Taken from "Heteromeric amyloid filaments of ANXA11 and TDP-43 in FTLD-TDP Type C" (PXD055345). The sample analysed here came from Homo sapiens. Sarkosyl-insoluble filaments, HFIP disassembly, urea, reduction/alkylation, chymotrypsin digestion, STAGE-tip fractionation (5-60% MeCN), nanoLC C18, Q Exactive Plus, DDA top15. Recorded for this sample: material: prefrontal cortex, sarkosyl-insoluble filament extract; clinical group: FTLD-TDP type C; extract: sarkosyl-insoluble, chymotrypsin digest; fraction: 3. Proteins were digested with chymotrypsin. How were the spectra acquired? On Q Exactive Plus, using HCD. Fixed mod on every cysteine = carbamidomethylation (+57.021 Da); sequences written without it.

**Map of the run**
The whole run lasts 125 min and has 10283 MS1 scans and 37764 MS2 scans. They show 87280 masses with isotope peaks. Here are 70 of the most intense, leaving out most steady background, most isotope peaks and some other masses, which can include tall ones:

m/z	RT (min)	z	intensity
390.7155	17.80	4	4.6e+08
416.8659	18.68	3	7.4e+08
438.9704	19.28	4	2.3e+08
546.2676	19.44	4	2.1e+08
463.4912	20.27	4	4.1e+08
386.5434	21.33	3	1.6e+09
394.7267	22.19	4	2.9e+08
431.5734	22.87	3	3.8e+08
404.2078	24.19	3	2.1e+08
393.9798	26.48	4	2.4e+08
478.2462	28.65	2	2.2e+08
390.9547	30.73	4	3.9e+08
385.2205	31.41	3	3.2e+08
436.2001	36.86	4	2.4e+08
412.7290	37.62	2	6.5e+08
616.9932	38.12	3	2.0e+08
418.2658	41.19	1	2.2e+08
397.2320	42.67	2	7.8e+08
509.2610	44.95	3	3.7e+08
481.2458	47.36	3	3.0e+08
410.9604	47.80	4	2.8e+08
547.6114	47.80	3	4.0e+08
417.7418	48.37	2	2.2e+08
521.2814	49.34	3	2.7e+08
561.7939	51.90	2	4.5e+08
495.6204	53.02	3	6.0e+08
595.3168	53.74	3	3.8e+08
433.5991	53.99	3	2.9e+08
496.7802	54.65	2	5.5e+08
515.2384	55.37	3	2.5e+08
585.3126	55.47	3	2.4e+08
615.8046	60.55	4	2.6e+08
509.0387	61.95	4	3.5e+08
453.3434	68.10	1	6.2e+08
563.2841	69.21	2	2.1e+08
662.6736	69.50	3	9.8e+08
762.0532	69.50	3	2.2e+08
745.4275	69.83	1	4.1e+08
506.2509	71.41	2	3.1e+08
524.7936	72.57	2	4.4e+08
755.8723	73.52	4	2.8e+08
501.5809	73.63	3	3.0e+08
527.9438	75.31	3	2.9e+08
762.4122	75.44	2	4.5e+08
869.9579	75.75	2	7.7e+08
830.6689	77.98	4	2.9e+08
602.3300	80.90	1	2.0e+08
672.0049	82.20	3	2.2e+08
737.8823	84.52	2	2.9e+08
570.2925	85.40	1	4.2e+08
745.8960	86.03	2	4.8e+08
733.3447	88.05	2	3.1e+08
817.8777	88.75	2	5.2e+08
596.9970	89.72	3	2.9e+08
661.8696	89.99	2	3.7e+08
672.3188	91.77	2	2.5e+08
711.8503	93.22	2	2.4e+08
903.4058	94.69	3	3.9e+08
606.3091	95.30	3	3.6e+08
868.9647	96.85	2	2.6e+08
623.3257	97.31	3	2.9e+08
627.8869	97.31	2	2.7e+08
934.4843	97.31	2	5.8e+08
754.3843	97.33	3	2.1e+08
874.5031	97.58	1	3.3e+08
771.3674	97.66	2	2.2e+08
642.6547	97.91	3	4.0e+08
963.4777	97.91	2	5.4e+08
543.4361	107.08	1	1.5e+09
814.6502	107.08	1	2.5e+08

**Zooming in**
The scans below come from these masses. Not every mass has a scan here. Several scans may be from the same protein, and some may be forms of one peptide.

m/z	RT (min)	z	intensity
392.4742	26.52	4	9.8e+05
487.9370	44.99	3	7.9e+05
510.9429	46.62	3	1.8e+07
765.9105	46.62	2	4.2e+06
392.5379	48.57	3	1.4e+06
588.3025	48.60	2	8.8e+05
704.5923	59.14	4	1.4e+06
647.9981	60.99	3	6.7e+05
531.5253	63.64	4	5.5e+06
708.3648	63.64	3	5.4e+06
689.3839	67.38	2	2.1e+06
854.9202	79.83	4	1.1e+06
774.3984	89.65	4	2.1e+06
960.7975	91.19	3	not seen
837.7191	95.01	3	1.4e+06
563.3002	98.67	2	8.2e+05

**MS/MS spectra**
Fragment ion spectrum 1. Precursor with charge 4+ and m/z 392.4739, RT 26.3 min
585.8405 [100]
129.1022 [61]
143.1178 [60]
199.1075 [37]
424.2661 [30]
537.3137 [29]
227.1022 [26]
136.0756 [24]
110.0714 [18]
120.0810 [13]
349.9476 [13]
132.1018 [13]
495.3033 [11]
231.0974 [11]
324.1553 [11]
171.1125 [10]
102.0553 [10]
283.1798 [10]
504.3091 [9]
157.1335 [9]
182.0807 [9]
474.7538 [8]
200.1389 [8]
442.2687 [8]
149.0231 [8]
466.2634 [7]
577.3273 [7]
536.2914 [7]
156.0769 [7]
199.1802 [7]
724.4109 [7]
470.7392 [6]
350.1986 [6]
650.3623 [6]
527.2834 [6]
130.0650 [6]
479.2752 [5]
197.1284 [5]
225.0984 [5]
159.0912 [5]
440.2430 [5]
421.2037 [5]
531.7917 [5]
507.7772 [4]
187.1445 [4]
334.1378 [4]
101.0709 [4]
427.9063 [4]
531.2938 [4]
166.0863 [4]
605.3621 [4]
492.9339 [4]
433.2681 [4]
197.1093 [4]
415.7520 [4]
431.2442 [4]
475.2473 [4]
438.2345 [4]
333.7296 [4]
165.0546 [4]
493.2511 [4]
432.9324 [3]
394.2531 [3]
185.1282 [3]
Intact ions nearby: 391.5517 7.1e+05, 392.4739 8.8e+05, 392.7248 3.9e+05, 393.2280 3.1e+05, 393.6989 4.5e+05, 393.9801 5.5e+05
Annotation:
mz,ion
182.0807,y1+
424.2661,y6++
283.1798,y6+++
537.3137,y8++
585.8405,y9++
650.3623,y10++
466.2634,y11+++
349.9476,y11++++
171.1125,b2+
415.7520,y6-NH3++
577.3273,y9-NH3++
143.1178,a2+
199.1075,internal-PE-CO
227.1022,internal-PE
324.1553,internal-PEP
102.0553,immonium E
136.0756,immonium Y
350.1986,y11++++ M+1
Sequences that fit:
#1 GIPEPPEPKRRKY - 99%
From: RNA-binding protein 10 (RBM10, P98175)

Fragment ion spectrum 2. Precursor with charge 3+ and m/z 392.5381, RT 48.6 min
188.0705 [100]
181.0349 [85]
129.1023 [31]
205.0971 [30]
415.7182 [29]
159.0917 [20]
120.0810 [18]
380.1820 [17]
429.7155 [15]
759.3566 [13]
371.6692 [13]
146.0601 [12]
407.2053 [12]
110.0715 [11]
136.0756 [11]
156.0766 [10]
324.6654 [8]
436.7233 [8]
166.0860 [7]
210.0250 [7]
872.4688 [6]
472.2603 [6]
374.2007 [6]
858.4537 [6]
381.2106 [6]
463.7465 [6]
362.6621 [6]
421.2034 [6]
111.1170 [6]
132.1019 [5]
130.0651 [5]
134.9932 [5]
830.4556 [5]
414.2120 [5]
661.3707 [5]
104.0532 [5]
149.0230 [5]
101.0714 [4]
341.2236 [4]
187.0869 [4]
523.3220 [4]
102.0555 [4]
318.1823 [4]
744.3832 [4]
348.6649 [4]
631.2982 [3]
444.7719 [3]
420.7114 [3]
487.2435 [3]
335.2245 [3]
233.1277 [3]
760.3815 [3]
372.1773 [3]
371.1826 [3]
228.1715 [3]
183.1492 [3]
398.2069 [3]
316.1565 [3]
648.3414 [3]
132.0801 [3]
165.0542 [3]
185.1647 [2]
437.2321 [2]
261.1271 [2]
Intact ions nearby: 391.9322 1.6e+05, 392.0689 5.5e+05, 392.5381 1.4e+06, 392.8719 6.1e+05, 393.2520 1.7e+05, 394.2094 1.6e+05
Annotation:
mz,ion
205.0971,y1+
318.1823,y2+
631.2982,b5+
316.1565,b5++
759.3566,b6+
380.1820,b6++
429.7155,b7++
187.0869,y1-H2O+
371.6692,b6-NH3++
420.7114,b7-H2O++
421.2034,b7-NH3++
101.0714,immonium Q
102.0555,immonium E
159.0917,immonium W
Sequences that fit:
#1 KRGCEQVLW - 99%
From: Branched-chain-amino-acid aminotransferase, mitochondrial (BCAT2, O15382)

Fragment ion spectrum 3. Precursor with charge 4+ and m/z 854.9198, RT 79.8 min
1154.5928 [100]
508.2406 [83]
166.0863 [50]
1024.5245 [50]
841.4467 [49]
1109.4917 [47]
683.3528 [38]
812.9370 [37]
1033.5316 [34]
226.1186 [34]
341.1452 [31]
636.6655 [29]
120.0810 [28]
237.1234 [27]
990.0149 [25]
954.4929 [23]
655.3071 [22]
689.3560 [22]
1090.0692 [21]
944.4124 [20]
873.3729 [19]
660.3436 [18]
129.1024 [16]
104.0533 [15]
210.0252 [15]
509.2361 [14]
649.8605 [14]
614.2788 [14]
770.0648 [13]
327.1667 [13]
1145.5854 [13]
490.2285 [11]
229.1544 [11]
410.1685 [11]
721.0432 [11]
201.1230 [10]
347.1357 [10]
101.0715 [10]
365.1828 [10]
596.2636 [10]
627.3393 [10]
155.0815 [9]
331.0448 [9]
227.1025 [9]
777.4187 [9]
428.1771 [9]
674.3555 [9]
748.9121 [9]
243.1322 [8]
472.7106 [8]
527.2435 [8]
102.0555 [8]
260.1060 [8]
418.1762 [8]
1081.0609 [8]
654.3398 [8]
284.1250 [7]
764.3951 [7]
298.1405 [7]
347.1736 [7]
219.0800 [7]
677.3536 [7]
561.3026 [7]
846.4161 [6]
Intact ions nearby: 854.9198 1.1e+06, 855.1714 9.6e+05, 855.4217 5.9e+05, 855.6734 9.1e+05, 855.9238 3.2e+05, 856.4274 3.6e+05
Annotation:
mz,ion
166.0863,y1+
237.1234,y2+
365.1828,y3+
1109.4917,y11+
649.8605,b14++
748.9121,b16++
777.4187,b17++
812.9370,b18++
841.4467,b19++
561.3026,b19+++
954.4929,b21++
636.6655,b21+++
990.0149,b22++
660.3436,b22+++
1033.5316,b23++
689.3560,b23+++
1090.0692,b24++
1154.5928,b25++
770.0648,b25+++
347.1736,y3-H2O+
1024.5245,b23-H2O++
1081.0609,b24-H2O++
1145.5854,b25-H2O++
155.0815,internal-GP
201.1230,internal-SL
219.0800,internal-SM
226.1186,internal-AGP
227.1025,internal-PE
243.1322,internal-LE
260.1060,internal-MQ
284.1250,internal-GPE
298.1405,internal-PEA
327.1667,internal-PTGA
341.1452,internal-PGAD
347.1357,internal-SMQ
418.1762,internal-SMQA
428.1771,internal-PGADS
527.2435,internal-PGADSV
101.0715,immonium Q
102.0555,immonium E
104.0533,immonium M
120.0810,immonium F
Sequences that fit:
#1 KGTKGPGITGTKGDPTGAGPEASLEPGADSVSMQAF - 90%
From: RNA-binding protein 10 (RBM10, P98175)

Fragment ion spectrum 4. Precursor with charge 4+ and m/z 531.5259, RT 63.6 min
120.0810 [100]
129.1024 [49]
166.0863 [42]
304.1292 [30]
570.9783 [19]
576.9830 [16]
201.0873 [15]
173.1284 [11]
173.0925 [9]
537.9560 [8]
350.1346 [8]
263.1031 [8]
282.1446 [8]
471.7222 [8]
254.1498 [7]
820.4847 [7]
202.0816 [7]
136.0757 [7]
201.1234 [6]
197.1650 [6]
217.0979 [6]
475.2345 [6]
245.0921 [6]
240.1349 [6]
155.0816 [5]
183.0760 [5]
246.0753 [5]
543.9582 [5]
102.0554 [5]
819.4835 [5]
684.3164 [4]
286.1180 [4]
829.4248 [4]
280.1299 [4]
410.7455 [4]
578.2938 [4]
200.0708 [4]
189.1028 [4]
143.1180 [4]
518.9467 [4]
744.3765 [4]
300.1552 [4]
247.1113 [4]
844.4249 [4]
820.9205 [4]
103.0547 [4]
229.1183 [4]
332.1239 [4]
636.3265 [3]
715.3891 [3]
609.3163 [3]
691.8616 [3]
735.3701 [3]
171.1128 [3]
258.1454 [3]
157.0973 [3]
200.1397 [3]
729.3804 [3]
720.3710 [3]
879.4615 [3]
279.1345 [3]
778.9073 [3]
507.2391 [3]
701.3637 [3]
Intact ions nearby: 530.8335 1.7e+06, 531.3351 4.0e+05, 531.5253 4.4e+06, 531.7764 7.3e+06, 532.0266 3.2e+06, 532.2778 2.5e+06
Annotation:
mz,ion
166.0863,y1+
280.1299,y2+
636.3265,y6+
201.0873,b2+
300.1552,b3+
744.3765,b14++
829.4248,b16++
263.1031,y2-NH3+
350.1346,y3-NH3+
183.0760,b2-H2O+
282.1446,b3-H2O+
471.7222,b8-H2O++
507.2391,b9-H2O++
691.8616,b13-H2O++
735.3701,b14-H2O++
820.9205,b16-NH3++
102.0554,a1+
173.0925,a2+
129.1024,internal-GV-CO
143.1180,internal-AV-CO
157.0973,internal-GV
171.1128,internal-AV
173.1284,internal-SI-CO
200.1397,internal-AK
201.1234,internal-SI
202.0816,internal-SN
229.1183,internal-VE
240.1349,internal-EK-H2O
258.1454,internal-EK
120.0810,immonium F
Sequences that fit:
#1 EAVEKCKDAGLAKSIGVSNF - 90%
From: Aldo-keto reductase family 1 member C1 (AKR1C1, Q04828)

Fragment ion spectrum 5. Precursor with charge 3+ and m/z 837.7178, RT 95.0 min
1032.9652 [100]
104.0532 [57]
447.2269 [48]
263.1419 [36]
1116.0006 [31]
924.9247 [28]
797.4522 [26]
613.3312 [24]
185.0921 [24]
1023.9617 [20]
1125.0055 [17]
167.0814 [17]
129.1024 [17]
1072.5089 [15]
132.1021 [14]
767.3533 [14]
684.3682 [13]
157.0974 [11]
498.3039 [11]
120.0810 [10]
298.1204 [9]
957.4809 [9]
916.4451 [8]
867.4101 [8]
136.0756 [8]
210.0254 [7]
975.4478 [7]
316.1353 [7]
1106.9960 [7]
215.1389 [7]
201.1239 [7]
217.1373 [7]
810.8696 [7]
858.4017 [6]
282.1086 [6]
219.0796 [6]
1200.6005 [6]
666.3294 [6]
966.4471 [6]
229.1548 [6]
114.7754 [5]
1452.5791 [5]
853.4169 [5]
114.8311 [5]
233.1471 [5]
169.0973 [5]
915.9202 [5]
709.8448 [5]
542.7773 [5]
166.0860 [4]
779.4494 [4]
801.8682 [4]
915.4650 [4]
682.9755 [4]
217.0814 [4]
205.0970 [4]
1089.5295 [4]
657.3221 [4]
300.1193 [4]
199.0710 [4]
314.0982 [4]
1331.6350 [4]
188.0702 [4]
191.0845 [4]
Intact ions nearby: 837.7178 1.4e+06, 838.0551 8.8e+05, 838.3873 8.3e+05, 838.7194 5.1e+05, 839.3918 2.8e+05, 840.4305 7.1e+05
Annotation:
mz,ion
132.1021,y1+
263.1419,y2+
447.2269,y4+
498.3039,b4+
613.3312,b5+
684.3682,b6+
797.4522,b7+
957.4809,b8+
1072.5089,b9+
1200.6005,b10+
1331.6350,b11+
666.3294,b11++
709.8448,b12++
767.3533,b13++
810.8696,b14++
867.4101,b15++
924.9247,b16++
975.4478,b17++
1032.9652,b18++
1125.0055,b20++
779.4494,b7-H2O+
657.3221,b11-H2O++
801.8682,b14-H2O++
858.4017,b15-H2O++
915.9202,b16-H2O++
966.4471,b17-H2O++
1023.9617,b18-H2O++
1116.0006,b20-H2O++
157.0974,internal-PS-CO
167.0814,internal-PS-H2O
185.0921,internal-PS
191.0845,internal-MS-CO
199.0710,internal-DT-H2O
201.1239,internal-SL
217.0814,internal-DT
219.0796,internal-MS
282.1086,internal-DPS-H2O
300.1193,internal-DPS
104.0532,immonium M
Sequences that fit:
#1 ERLVDAICDKMSDSLDTDPSML - 99%
From: Ras-related protein Rab-3B (RAB3B, P20337)

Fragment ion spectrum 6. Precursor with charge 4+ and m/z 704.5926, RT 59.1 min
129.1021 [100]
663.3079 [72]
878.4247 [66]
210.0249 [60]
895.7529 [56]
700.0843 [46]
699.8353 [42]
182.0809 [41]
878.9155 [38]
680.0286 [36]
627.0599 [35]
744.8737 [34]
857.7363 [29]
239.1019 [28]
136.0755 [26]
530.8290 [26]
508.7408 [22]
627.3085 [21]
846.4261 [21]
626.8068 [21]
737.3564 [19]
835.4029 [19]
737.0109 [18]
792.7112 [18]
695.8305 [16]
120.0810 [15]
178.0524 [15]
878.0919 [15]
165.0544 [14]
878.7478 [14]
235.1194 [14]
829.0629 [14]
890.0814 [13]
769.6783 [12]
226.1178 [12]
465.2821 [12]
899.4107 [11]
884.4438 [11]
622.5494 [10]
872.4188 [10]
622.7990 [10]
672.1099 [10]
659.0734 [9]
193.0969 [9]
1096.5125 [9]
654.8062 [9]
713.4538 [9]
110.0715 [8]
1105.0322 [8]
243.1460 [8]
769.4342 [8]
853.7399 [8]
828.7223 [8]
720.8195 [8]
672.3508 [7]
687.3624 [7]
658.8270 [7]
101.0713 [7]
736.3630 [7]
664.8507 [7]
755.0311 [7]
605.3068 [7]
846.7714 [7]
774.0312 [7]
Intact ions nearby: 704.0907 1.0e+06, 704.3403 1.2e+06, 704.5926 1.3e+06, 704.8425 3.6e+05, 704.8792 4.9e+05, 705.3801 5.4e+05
Annotation:
mz,ion
182.0809,y1+
239.1019,y2+
663.3079,y12++
720.8195,y13++
1105.0322,y20++
737.0109,y20+++
828.7223,y22+++
857.7363,y23+++
895.7529,y24+++
243.1460,b2+
605.3068,b5+
687.3624,b12++
744.8737,b13++
835.4029,b22+++
878.0919,b24+++
1096.5125,y20-NH3++
226.1178,b2-NH3+
736.3630,b13-NH3++
699.8353,precursor-NH3++++
101.0713,immonium Q
120.0810,immonium F
136.0755,immonium Y
700.0843,precursor-NH3++++ M+1
829.0629,y22+++ M+1
878.4247,b24+++ M+1
Sequences that fit:
#1 KNSFQPISSLRDDERRESATADAGY picked at isotope +2 - 90%
From: RNA-binding protein 10 (RBM10, P98175)

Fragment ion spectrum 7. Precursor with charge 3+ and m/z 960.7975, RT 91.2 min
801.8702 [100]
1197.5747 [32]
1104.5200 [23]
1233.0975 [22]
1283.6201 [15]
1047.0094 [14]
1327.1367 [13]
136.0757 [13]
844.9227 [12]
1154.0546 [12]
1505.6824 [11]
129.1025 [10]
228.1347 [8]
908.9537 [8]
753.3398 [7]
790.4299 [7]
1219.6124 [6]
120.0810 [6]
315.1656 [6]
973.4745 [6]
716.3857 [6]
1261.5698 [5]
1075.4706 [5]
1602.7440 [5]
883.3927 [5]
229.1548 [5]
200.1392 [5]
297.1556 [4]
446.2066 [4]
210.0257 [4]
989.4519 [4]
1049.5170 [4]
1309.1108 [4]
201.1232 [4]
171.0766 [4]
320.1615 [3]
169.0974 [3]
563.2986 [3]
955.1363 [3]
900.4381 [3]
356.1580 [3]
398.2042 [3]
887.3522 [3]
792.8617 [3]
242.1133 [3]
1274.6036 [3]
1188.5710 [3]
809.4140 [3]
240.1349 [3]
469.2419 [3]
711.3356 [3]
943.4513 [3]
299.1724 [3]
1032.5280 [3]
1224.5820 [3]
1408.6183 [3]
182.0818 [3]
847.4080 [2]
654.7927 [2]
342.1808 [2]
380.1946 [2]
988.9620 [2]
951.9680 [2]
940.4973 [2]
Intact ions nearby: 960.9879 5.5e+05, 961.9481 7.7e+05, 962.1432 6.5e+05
Annotation:
mz,ion
563.2986,y5+
790.4299,y7+
1049.5170,y10+
1219.6124,y12+
844.9227,y16++
908.9537,y17++
973.4745,y18++
1047.0094,y19++
1104.5200,y20++
1154.0546,y21++
1197.5747,y22++
1233.0975,y23++
1283.6201,y24++
1327.1367,y25++
228.1347,b3+
315.1656,b4+
900.4381,y17-NH3++
1188.5710,y22-H2O++
1224.5820,y23-NH3++
1274.6036,y24-H2O++
297.1556,b4-H2O+
398.2042,b5-H2O+
469.2419,b6-H2O+
200.1392,a3+
955.1363,precursor-NH3+++
201.1232,internal-IS
120.0810,immonium F
Sequences that fit:
#1 GGISTASVDFEQPTRDGLGSDNIGSRML - 99%
From: RNA-binding protein 10 (RBM10, P98175)

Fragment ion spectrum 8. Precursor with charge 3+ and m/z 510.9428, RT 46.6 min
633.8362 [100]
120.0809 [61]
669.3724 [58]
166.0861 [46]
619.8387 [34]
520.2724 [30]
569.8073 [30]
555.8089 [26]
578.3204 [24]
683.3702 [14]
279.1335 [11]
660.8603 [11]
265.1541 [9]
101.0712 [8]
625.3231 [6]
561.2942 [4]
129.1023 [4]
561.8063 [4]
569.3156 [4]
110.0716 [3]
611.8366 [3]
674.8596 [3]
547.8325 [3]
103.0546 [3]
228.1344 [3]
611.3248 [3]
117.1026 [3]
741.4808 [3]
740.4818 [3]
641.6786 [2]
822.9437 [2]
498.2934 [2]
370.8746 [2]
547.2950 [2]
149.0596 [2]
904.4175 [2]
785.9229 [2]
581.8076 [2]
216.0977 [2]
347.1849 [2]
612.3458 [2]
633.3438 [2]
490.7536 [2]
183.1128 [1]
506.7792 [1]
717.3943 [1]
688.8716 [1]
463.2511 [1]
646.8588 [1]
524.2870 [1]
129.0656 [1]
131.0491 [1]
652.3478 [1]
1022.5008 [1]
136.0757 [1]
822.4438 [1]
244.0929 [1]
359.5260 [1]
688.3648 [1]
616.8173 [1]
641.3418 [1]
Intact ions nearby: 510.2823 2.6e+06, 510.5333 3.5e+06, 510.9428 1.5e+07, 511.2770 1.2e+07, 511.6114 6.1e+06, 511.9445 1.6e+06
Annotation:
mz,ion
166.0861,y1+
265.1541,y2+
244.0929,b2+
641.3418,b5+
463.2511,b7++
520.2724,b8++
569.8073,b9++
633.8362,b10++
683.3702,b11++
561.2942,b9-NH3++
625.3231,b10-NH3++
674.8596,b11-NH3++
216.0977,a2+
228.1344,internal-VQ
101.0712,immonium Q
120.0809,immonium F
Sequences that fit:
#1 NEQRIRQNVQVF - 99%
From: Aldo-keto reductase family 1 member C1 (AKR1C1, Q04828) (or a close relative)

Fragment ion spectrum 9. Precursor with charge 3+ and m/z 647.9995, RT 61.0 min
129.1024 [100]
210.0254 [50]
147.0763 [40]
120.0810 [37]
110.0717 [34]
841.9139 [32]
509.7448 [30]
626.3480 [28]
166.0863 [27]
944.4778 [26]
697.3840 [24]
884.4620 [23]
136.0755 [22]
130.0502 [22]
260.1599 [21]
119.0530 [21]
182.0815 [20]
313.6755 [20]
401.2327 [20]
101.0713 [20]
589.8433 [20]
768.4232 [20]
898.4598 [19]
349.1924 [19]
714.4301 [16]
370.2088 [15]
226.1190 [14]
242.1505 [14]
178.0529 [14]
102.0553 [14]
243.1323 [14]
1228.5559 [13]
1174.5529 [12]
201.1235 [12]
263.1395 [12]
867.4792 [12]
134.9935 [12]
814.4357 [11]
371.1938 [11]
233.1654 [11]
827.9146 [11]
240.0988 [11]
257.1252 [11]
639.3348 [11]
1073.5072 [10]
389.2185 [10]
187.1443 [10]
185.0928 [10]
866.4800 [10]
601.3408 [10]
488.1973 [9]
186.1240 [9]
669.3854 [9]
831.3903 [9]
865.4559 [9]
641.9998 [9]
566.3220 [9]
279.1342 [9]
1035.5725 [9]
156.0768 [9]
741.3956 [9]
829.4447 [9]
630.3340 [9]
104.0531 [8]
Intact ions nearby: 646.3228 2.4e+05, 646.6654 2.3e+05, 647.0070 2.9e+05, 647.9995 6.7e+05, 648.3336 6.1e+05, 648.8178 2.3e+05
Annotation:
mz,ion
147.0763,y1+
260.1599,y2+
601.3408,y5+
714.4301,y6+
829.4447,y7+
944.4778,y8+
1073.5072,y9+
1174.5529,y10+
827.9146,y15++
401.2327,b3+
201.1235,b3++
626.3480,b5+
313.6755,b5++
697.3840,b6+
349.1924,b6++
768.4232,b7+
1228.5559,b11+
841.9139,b15++
898.4598,b16++
130.0502,y1-NH3+
242.1505,y2-H2O+
243.1323,y2-NH3+
370.2088,y3-H2O+
371.1938,y3-NH3+
669.3854,a6+
641.9998,precursor-H2O+++
101.0713,immonium Q
102.0553,immonium E
104.0531,immonium M
Sequences that fit:
#1 RMLPQAATEDDIRGQLQ - 99%
From: RNA-binding protein 10 (RBM10, P98175)

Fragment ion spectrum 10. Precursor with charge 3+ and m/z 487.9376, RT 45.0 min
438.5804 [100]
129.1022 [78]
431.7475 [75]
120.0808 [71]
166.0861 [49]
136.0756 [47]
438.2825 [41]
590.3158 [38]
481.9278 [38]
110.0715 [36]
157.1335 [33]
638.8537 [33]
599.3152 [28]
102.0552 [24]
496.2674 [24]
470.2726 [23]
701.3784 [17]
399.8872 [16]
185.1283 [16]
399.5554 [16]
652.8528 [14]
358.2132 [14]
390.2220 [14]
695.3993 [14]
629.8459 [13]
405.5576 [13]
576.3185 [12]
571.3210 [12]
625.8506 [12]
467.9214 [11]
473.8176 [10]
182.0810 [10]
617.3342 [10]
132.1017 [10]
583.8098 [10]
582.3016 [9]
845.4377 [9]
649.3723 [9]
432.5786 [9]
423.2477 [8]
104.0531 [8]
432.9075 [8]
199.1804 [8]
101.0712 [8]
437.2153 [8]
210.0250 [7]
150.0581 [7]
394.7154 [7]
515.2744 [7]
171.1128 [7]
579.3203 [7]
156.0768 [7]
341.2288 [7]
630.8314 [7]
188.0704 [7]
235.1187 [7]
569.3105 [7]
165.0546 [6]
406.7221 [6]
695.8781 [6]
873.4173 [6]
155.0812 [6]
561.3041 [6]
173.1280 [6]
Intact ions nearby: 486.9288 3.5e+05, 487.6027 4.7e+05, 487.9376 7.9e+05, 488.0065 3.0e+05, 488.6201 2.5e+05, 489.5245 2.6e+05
Annotation:
mz,ion
166.0861,y1+
649.3723,y5+
431.7475,y7++
496.2674,y8++
617.3342,y10++
652.8528,y11++
341.2288,b3+
470.2726,b4+
599.3152,b5+
406.7221,b7++
590.3158,b10-NH3++
571.3210,a5+
481.9278,precursor-NH3+++
102.0552,immonium E
120.0808,immonium F
Sequences that fit:
#1 RALEEGRVREVF picked at isotope +1 - 99%
From: Branched-chain-amino-acid aminotransferase, mitochondrial (BCAT2, O15382)

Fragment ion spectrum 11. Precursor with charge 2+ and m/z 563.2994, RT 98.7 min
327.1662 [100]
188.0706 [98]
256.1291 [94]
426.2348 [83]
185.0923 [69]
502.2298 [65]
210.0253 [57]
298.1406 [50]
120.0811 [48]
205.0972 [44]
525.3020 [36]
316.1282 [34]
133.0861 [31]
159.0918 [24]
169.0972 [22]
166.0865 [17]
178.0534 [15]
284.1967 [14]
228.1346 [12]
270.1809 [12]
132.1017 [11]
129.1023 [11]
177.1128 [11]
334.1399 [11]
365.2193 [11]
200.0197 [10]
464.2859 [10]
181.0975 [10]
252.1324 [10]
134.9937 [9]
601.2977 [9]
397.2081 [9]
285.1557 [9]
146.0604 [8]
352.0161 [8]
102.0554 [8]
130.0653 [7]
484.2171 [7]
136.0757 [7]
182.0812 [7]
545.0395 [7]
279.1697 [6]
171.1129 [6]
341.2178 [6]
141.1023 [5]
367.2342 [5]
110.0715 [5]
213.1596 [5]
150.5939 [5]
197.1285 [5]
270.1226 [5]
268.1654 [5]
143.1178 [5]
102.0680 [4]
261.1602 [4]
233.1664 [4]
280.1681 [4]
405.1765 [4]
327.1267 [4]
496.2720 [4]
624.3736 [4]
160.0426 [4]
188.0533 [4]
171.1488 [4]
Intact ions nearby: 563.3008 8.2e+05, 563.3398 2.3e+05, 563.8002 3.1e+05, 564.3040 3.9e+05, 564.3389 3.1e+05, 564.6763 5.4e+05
Annotation:
mz,ion
205.0972,y1+
334.1399,y2+
405.1765,y3+
502.2298,y4+
601.2977,y5+
185.0923,b2+
256.1291,b3+
327.1662,b4+
426.2348,b5+
525.3020,b6+
624.3736,b7+
316.1282,y2-H2O+
484.2171,y4-H2O+
228.1346,a3+
141.1023,internal-PA-CO
143.1178,internal-AV-CO
169.0972,internal-PA
171.1129,internal-AV
197.1285,internal-VP
268.1654,internal-VPA
270.1809,internal-AVV
298.1406,internal-PAE
341.2178,internal-AAVV
367.2342,internal-VVPA
397.2081,internal-VPAE
102.0554,immonium E
159.0918,immonium W
Sequences that fit:
#1 (ac)-AAAAVVVPAEW - 99%
From: THO complex subunit 2 (THOC2, Q8NI27)

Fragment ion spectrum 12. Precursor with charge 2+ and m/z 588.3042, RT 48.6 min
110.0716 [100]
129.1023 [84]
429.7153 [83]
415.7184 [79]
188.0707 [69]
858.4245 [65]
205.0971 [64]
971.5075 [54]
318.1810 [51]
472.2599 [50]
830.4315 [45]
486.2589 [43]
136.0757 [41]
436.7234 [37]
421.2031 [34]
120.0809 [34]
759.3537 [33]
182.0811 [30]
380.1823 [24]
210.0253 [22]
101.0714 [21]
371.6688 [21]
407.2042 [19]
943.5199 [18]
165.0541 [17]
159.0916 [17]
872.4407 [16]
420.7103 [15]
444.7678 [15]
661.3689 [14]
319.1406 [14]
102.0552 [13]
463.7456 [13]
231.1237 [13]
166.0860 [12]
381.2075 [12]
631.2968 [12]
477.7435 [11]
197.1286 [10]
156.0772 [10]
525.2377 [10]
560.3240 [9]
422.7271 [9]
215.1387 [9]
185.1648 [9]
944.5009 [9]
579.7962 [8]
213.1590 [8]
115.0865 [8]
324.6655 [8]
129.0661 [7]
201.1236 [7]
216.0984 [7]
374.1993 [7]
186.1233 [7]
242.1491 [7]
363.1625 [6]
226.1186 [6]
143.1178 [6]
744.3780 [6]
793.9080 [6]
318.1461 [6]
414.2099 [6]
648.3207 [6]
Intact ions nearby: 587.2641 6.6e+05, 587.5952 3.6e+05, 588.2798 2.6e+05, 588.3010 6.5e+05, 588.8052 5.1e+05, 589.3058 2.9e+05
Same neutral mass as scan 2, at another charge and at about the same time. The peaks in common include scan 2's b5+, b6+, b6++, b7++, y1+ and y2+.
Annotation:
mz,ion
205.0971,y1+
318.1810,y2+
631.2968,b5+
759.3537,b6+
380.1823,b6++
858.4245,b7+
429.7153,b7++
971.5075,b8+
486.2589,b8++
371.6688,b6-NH3++
420.7103,b7-H2O++
421.2031,b7-NH3++
477.7435,b8-NH3++
830.4315,a7+
943.5199,a8+
101.0714,immonium Q
102.0552,immonium E
159.0916,immonium W
Sequences that fit:
#1 KRGCEQVLW - 98%
From: Branched-chain-amino-acid aminotransferase, mitochondrial (BCAT2, O15382)

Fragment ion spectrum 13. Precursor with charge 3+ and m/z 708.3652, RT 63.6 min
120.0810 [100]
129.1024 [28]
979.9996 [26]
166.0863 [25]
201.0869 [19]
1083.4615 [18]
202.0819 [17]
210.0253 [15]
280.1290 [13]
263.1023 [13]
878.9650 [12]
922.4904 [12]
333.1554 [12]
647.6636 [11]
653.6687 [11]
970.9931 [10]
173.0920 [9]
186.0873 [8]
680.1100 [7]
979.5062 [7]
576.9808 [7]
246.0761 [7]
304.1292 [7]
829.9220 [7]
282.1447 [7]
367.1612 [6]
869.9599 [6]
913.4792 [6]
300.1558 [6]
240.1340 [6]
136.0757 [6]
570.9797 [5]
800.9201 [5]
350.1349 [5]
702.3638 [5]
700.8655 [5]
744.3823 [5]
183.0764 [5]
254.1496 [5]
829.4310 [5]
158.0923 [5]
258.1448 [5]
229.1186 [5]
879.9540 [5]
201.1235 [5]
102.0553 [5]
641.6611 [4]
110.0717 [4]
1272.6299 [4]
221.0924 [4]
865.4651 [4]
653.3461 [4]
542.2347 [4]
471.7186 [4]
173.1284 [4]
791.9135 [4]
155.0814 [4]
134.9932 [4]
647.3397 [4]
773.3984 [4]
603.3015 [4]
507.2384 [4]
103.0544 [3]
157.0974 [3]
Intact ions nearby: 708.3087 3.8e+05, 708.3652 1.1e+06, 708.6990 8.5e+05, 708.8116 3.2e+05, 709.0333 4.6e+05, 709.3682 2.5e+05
Same neutral mass as scan 4, at another charge and at about the same time. Shared peaks include that scan's b2+, b3+, b14++, b16++, y1+ and y2+.
Annotation:
mz,ion
166.0863,y1+
280.1290,y2+
367.1612,y3+
922.4904,y9+
201.0869,b2+
300.1558,b3+
1272.6299,b12+
700.8655,b13++
744.3823,b14++
800.9201,b15++
829.4310,b16++
878.9650,b17++
979.5062,b19++
263.1023,y2-NH3+
350.1349,y3-NH3+
183.0764,b2-H2O+
282.1447,b3-H2O+
471.7186,b8-H2O++
507.2384,b9-H2O++
791.9135,b15-H2O++
869.9599,b17-H2O++
913.4792,b18-H2O++
970.9931,b19-NH3++
102.0553,a1+
173.0920,a2+
702.3638,precursor-H2O+++
129.1024,internal-GV-CO
157.0974,internal-GV
173.1284,internal-SI-CO
201.1235,internal-SI
202.0819,internal-SN
229.1186,internal-VE
240.1340,internal-EK-H2O
258.1448,internal-EK
120.0810,immonium F
Sequences that fit:
#1 EAVEKCKDAGLAKSIGVSNF - 99%
From: Aldo-keto reductase family 1 member C1 (AKR1C1, Q04828)

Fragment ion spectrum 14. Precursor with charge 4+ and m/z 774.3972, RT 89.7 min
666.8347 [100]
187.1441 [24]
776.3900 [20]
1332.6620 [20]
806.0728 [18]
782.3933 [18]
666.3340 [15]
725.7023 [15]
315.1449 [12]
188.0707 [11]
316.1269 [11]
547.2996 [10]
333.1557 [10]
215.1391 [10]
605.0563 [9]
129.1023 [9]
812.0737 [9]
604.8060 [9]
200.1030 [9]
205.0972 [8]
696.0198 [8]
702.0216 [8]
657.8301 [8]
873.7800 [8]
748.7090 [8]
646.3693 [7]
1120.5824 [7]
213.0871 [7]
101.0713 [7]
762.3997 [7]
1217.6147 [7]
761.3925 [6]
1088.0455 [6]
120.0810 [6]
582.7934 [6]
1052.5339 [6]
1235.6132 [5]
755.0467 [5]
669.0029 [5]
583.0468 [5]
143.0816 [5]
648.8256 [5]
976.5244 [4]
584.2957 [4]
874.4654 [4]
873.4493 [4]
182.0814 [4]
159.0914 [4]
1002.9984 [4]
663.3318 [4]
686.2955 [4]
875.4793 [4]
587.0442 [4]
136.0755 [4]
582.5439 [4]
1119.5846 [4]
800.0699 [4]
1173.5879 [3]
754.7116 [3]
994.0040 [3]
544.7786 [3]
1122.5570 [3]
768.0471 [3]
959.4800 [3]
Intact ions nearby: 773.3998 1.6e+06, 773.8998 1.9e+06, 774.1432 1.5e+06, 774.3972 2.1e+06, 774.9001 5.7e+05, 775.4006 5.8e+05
Annotation:
mz,ion
205.0972,y1+
333.1557,y2+
874.4654,b8+
959.4800,b19++
1002.9984,b20++
669.0029,b20+++
1052.5339,b21++
702.0216,b21+++
1088.0455,b22++
725.7023,b22+++
754.7116,b23+++
1217.6147,b25++
812.0737,b25+++
873.4493,b27+++
315.1449,y2-H2O+
316.1269,y2-NH3+
120.0810,b3-H2O++
994.0040,b20-H2O++
1122.5570,b23-H2O++
1173.5879,b24-NH3++
101.0713,immonium Q
159.0914,immonium W
755.0467,b23+++ M+1
873.7800,b27+++ M+1
Sequences that fit:
#1 AKGSKRDMASNEGSRISAASVASTAIAAAQW picked at isotope +2 - 90%
From: RNA-binding protein 10 (RBM10, P98175)

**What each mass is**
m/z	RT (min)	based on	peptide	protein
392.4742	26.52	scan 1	GIPEPPEPKRRKY	RBM10
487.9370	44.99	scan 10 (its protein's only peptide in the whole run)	RALEEGRVREVF picked at isotope +1	BCAT2 (rests on one peptide)
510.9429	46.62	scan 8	NEQRIRQNVQVF	AKR1C1 (or a close relative)
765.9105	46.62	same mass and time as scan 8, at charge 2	NEQRIRQNVQVF	AKR1C1 (or a close relative)
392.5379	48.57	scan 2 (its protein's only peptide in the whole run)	KRGCEQVLW	BCAT2 (rests on one peptide)
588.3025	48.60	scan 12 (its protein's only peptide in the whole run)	KRGCEQVLW	BCAT2 (rests on one peptide)
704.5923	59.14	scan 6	KNSFQPISSLRDDERRESATADAGY picked at isotope +2	RBM10
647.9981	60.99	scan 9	RMLPQAATEDDIRGQLQ	RBM10
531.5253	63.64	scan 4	EAVEKCKDAGLAKSIGVSNF	AKR1C1
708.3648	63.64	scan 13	EAVEKCKDAGLAKSIGVSNF	AKR1C1
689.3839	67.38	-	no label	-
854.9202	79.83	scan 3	KGTKGPGITGTKGDPTGAGPEASLEPGADSVSMQAF	RBM10
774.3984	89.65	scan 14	AKGSKRDMASNEGSRISAASVASTAIAAAQW picked at isotope +2	RBM10
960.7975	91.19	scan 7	GGISTASVDFEQPTRDGLGSDNIGSRML	RBM10
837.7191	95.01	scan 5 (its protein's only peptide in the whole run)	ERLVDAICDKMSDSLDTDPSML	RAB3B (rests on one peptide)
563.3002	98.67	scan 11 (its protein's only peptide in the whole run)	(ac)-AAAAVVVPAEW	THOC2 (rests on one peptide)

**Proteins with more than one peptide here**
- Scans 1, 3, 6, 7, 9 and 14: 6 peptides of RNA-binding protein 10 (RBM10, P98175). These scans cover residues 134-150, 382-412, 461-496, 670-694 and 826-866 of its 930 residues.
- Scans 2, 10 and 12: 2 peptides of Branched-chain-amino-acid aminotransferase, mitochondrial (BCAT2, O15382). These scans cover residues 246-254 and 325-336 of its 392 residues.
- Scans 4, 8 and 13: 2 peptides of Aldo-keto reductase family 1 member C1 (AKR1C1, Q04828). These scans cover residues 149-168 and 273-284 of its 323 residues. 1 of the peptides could also come from a close relative.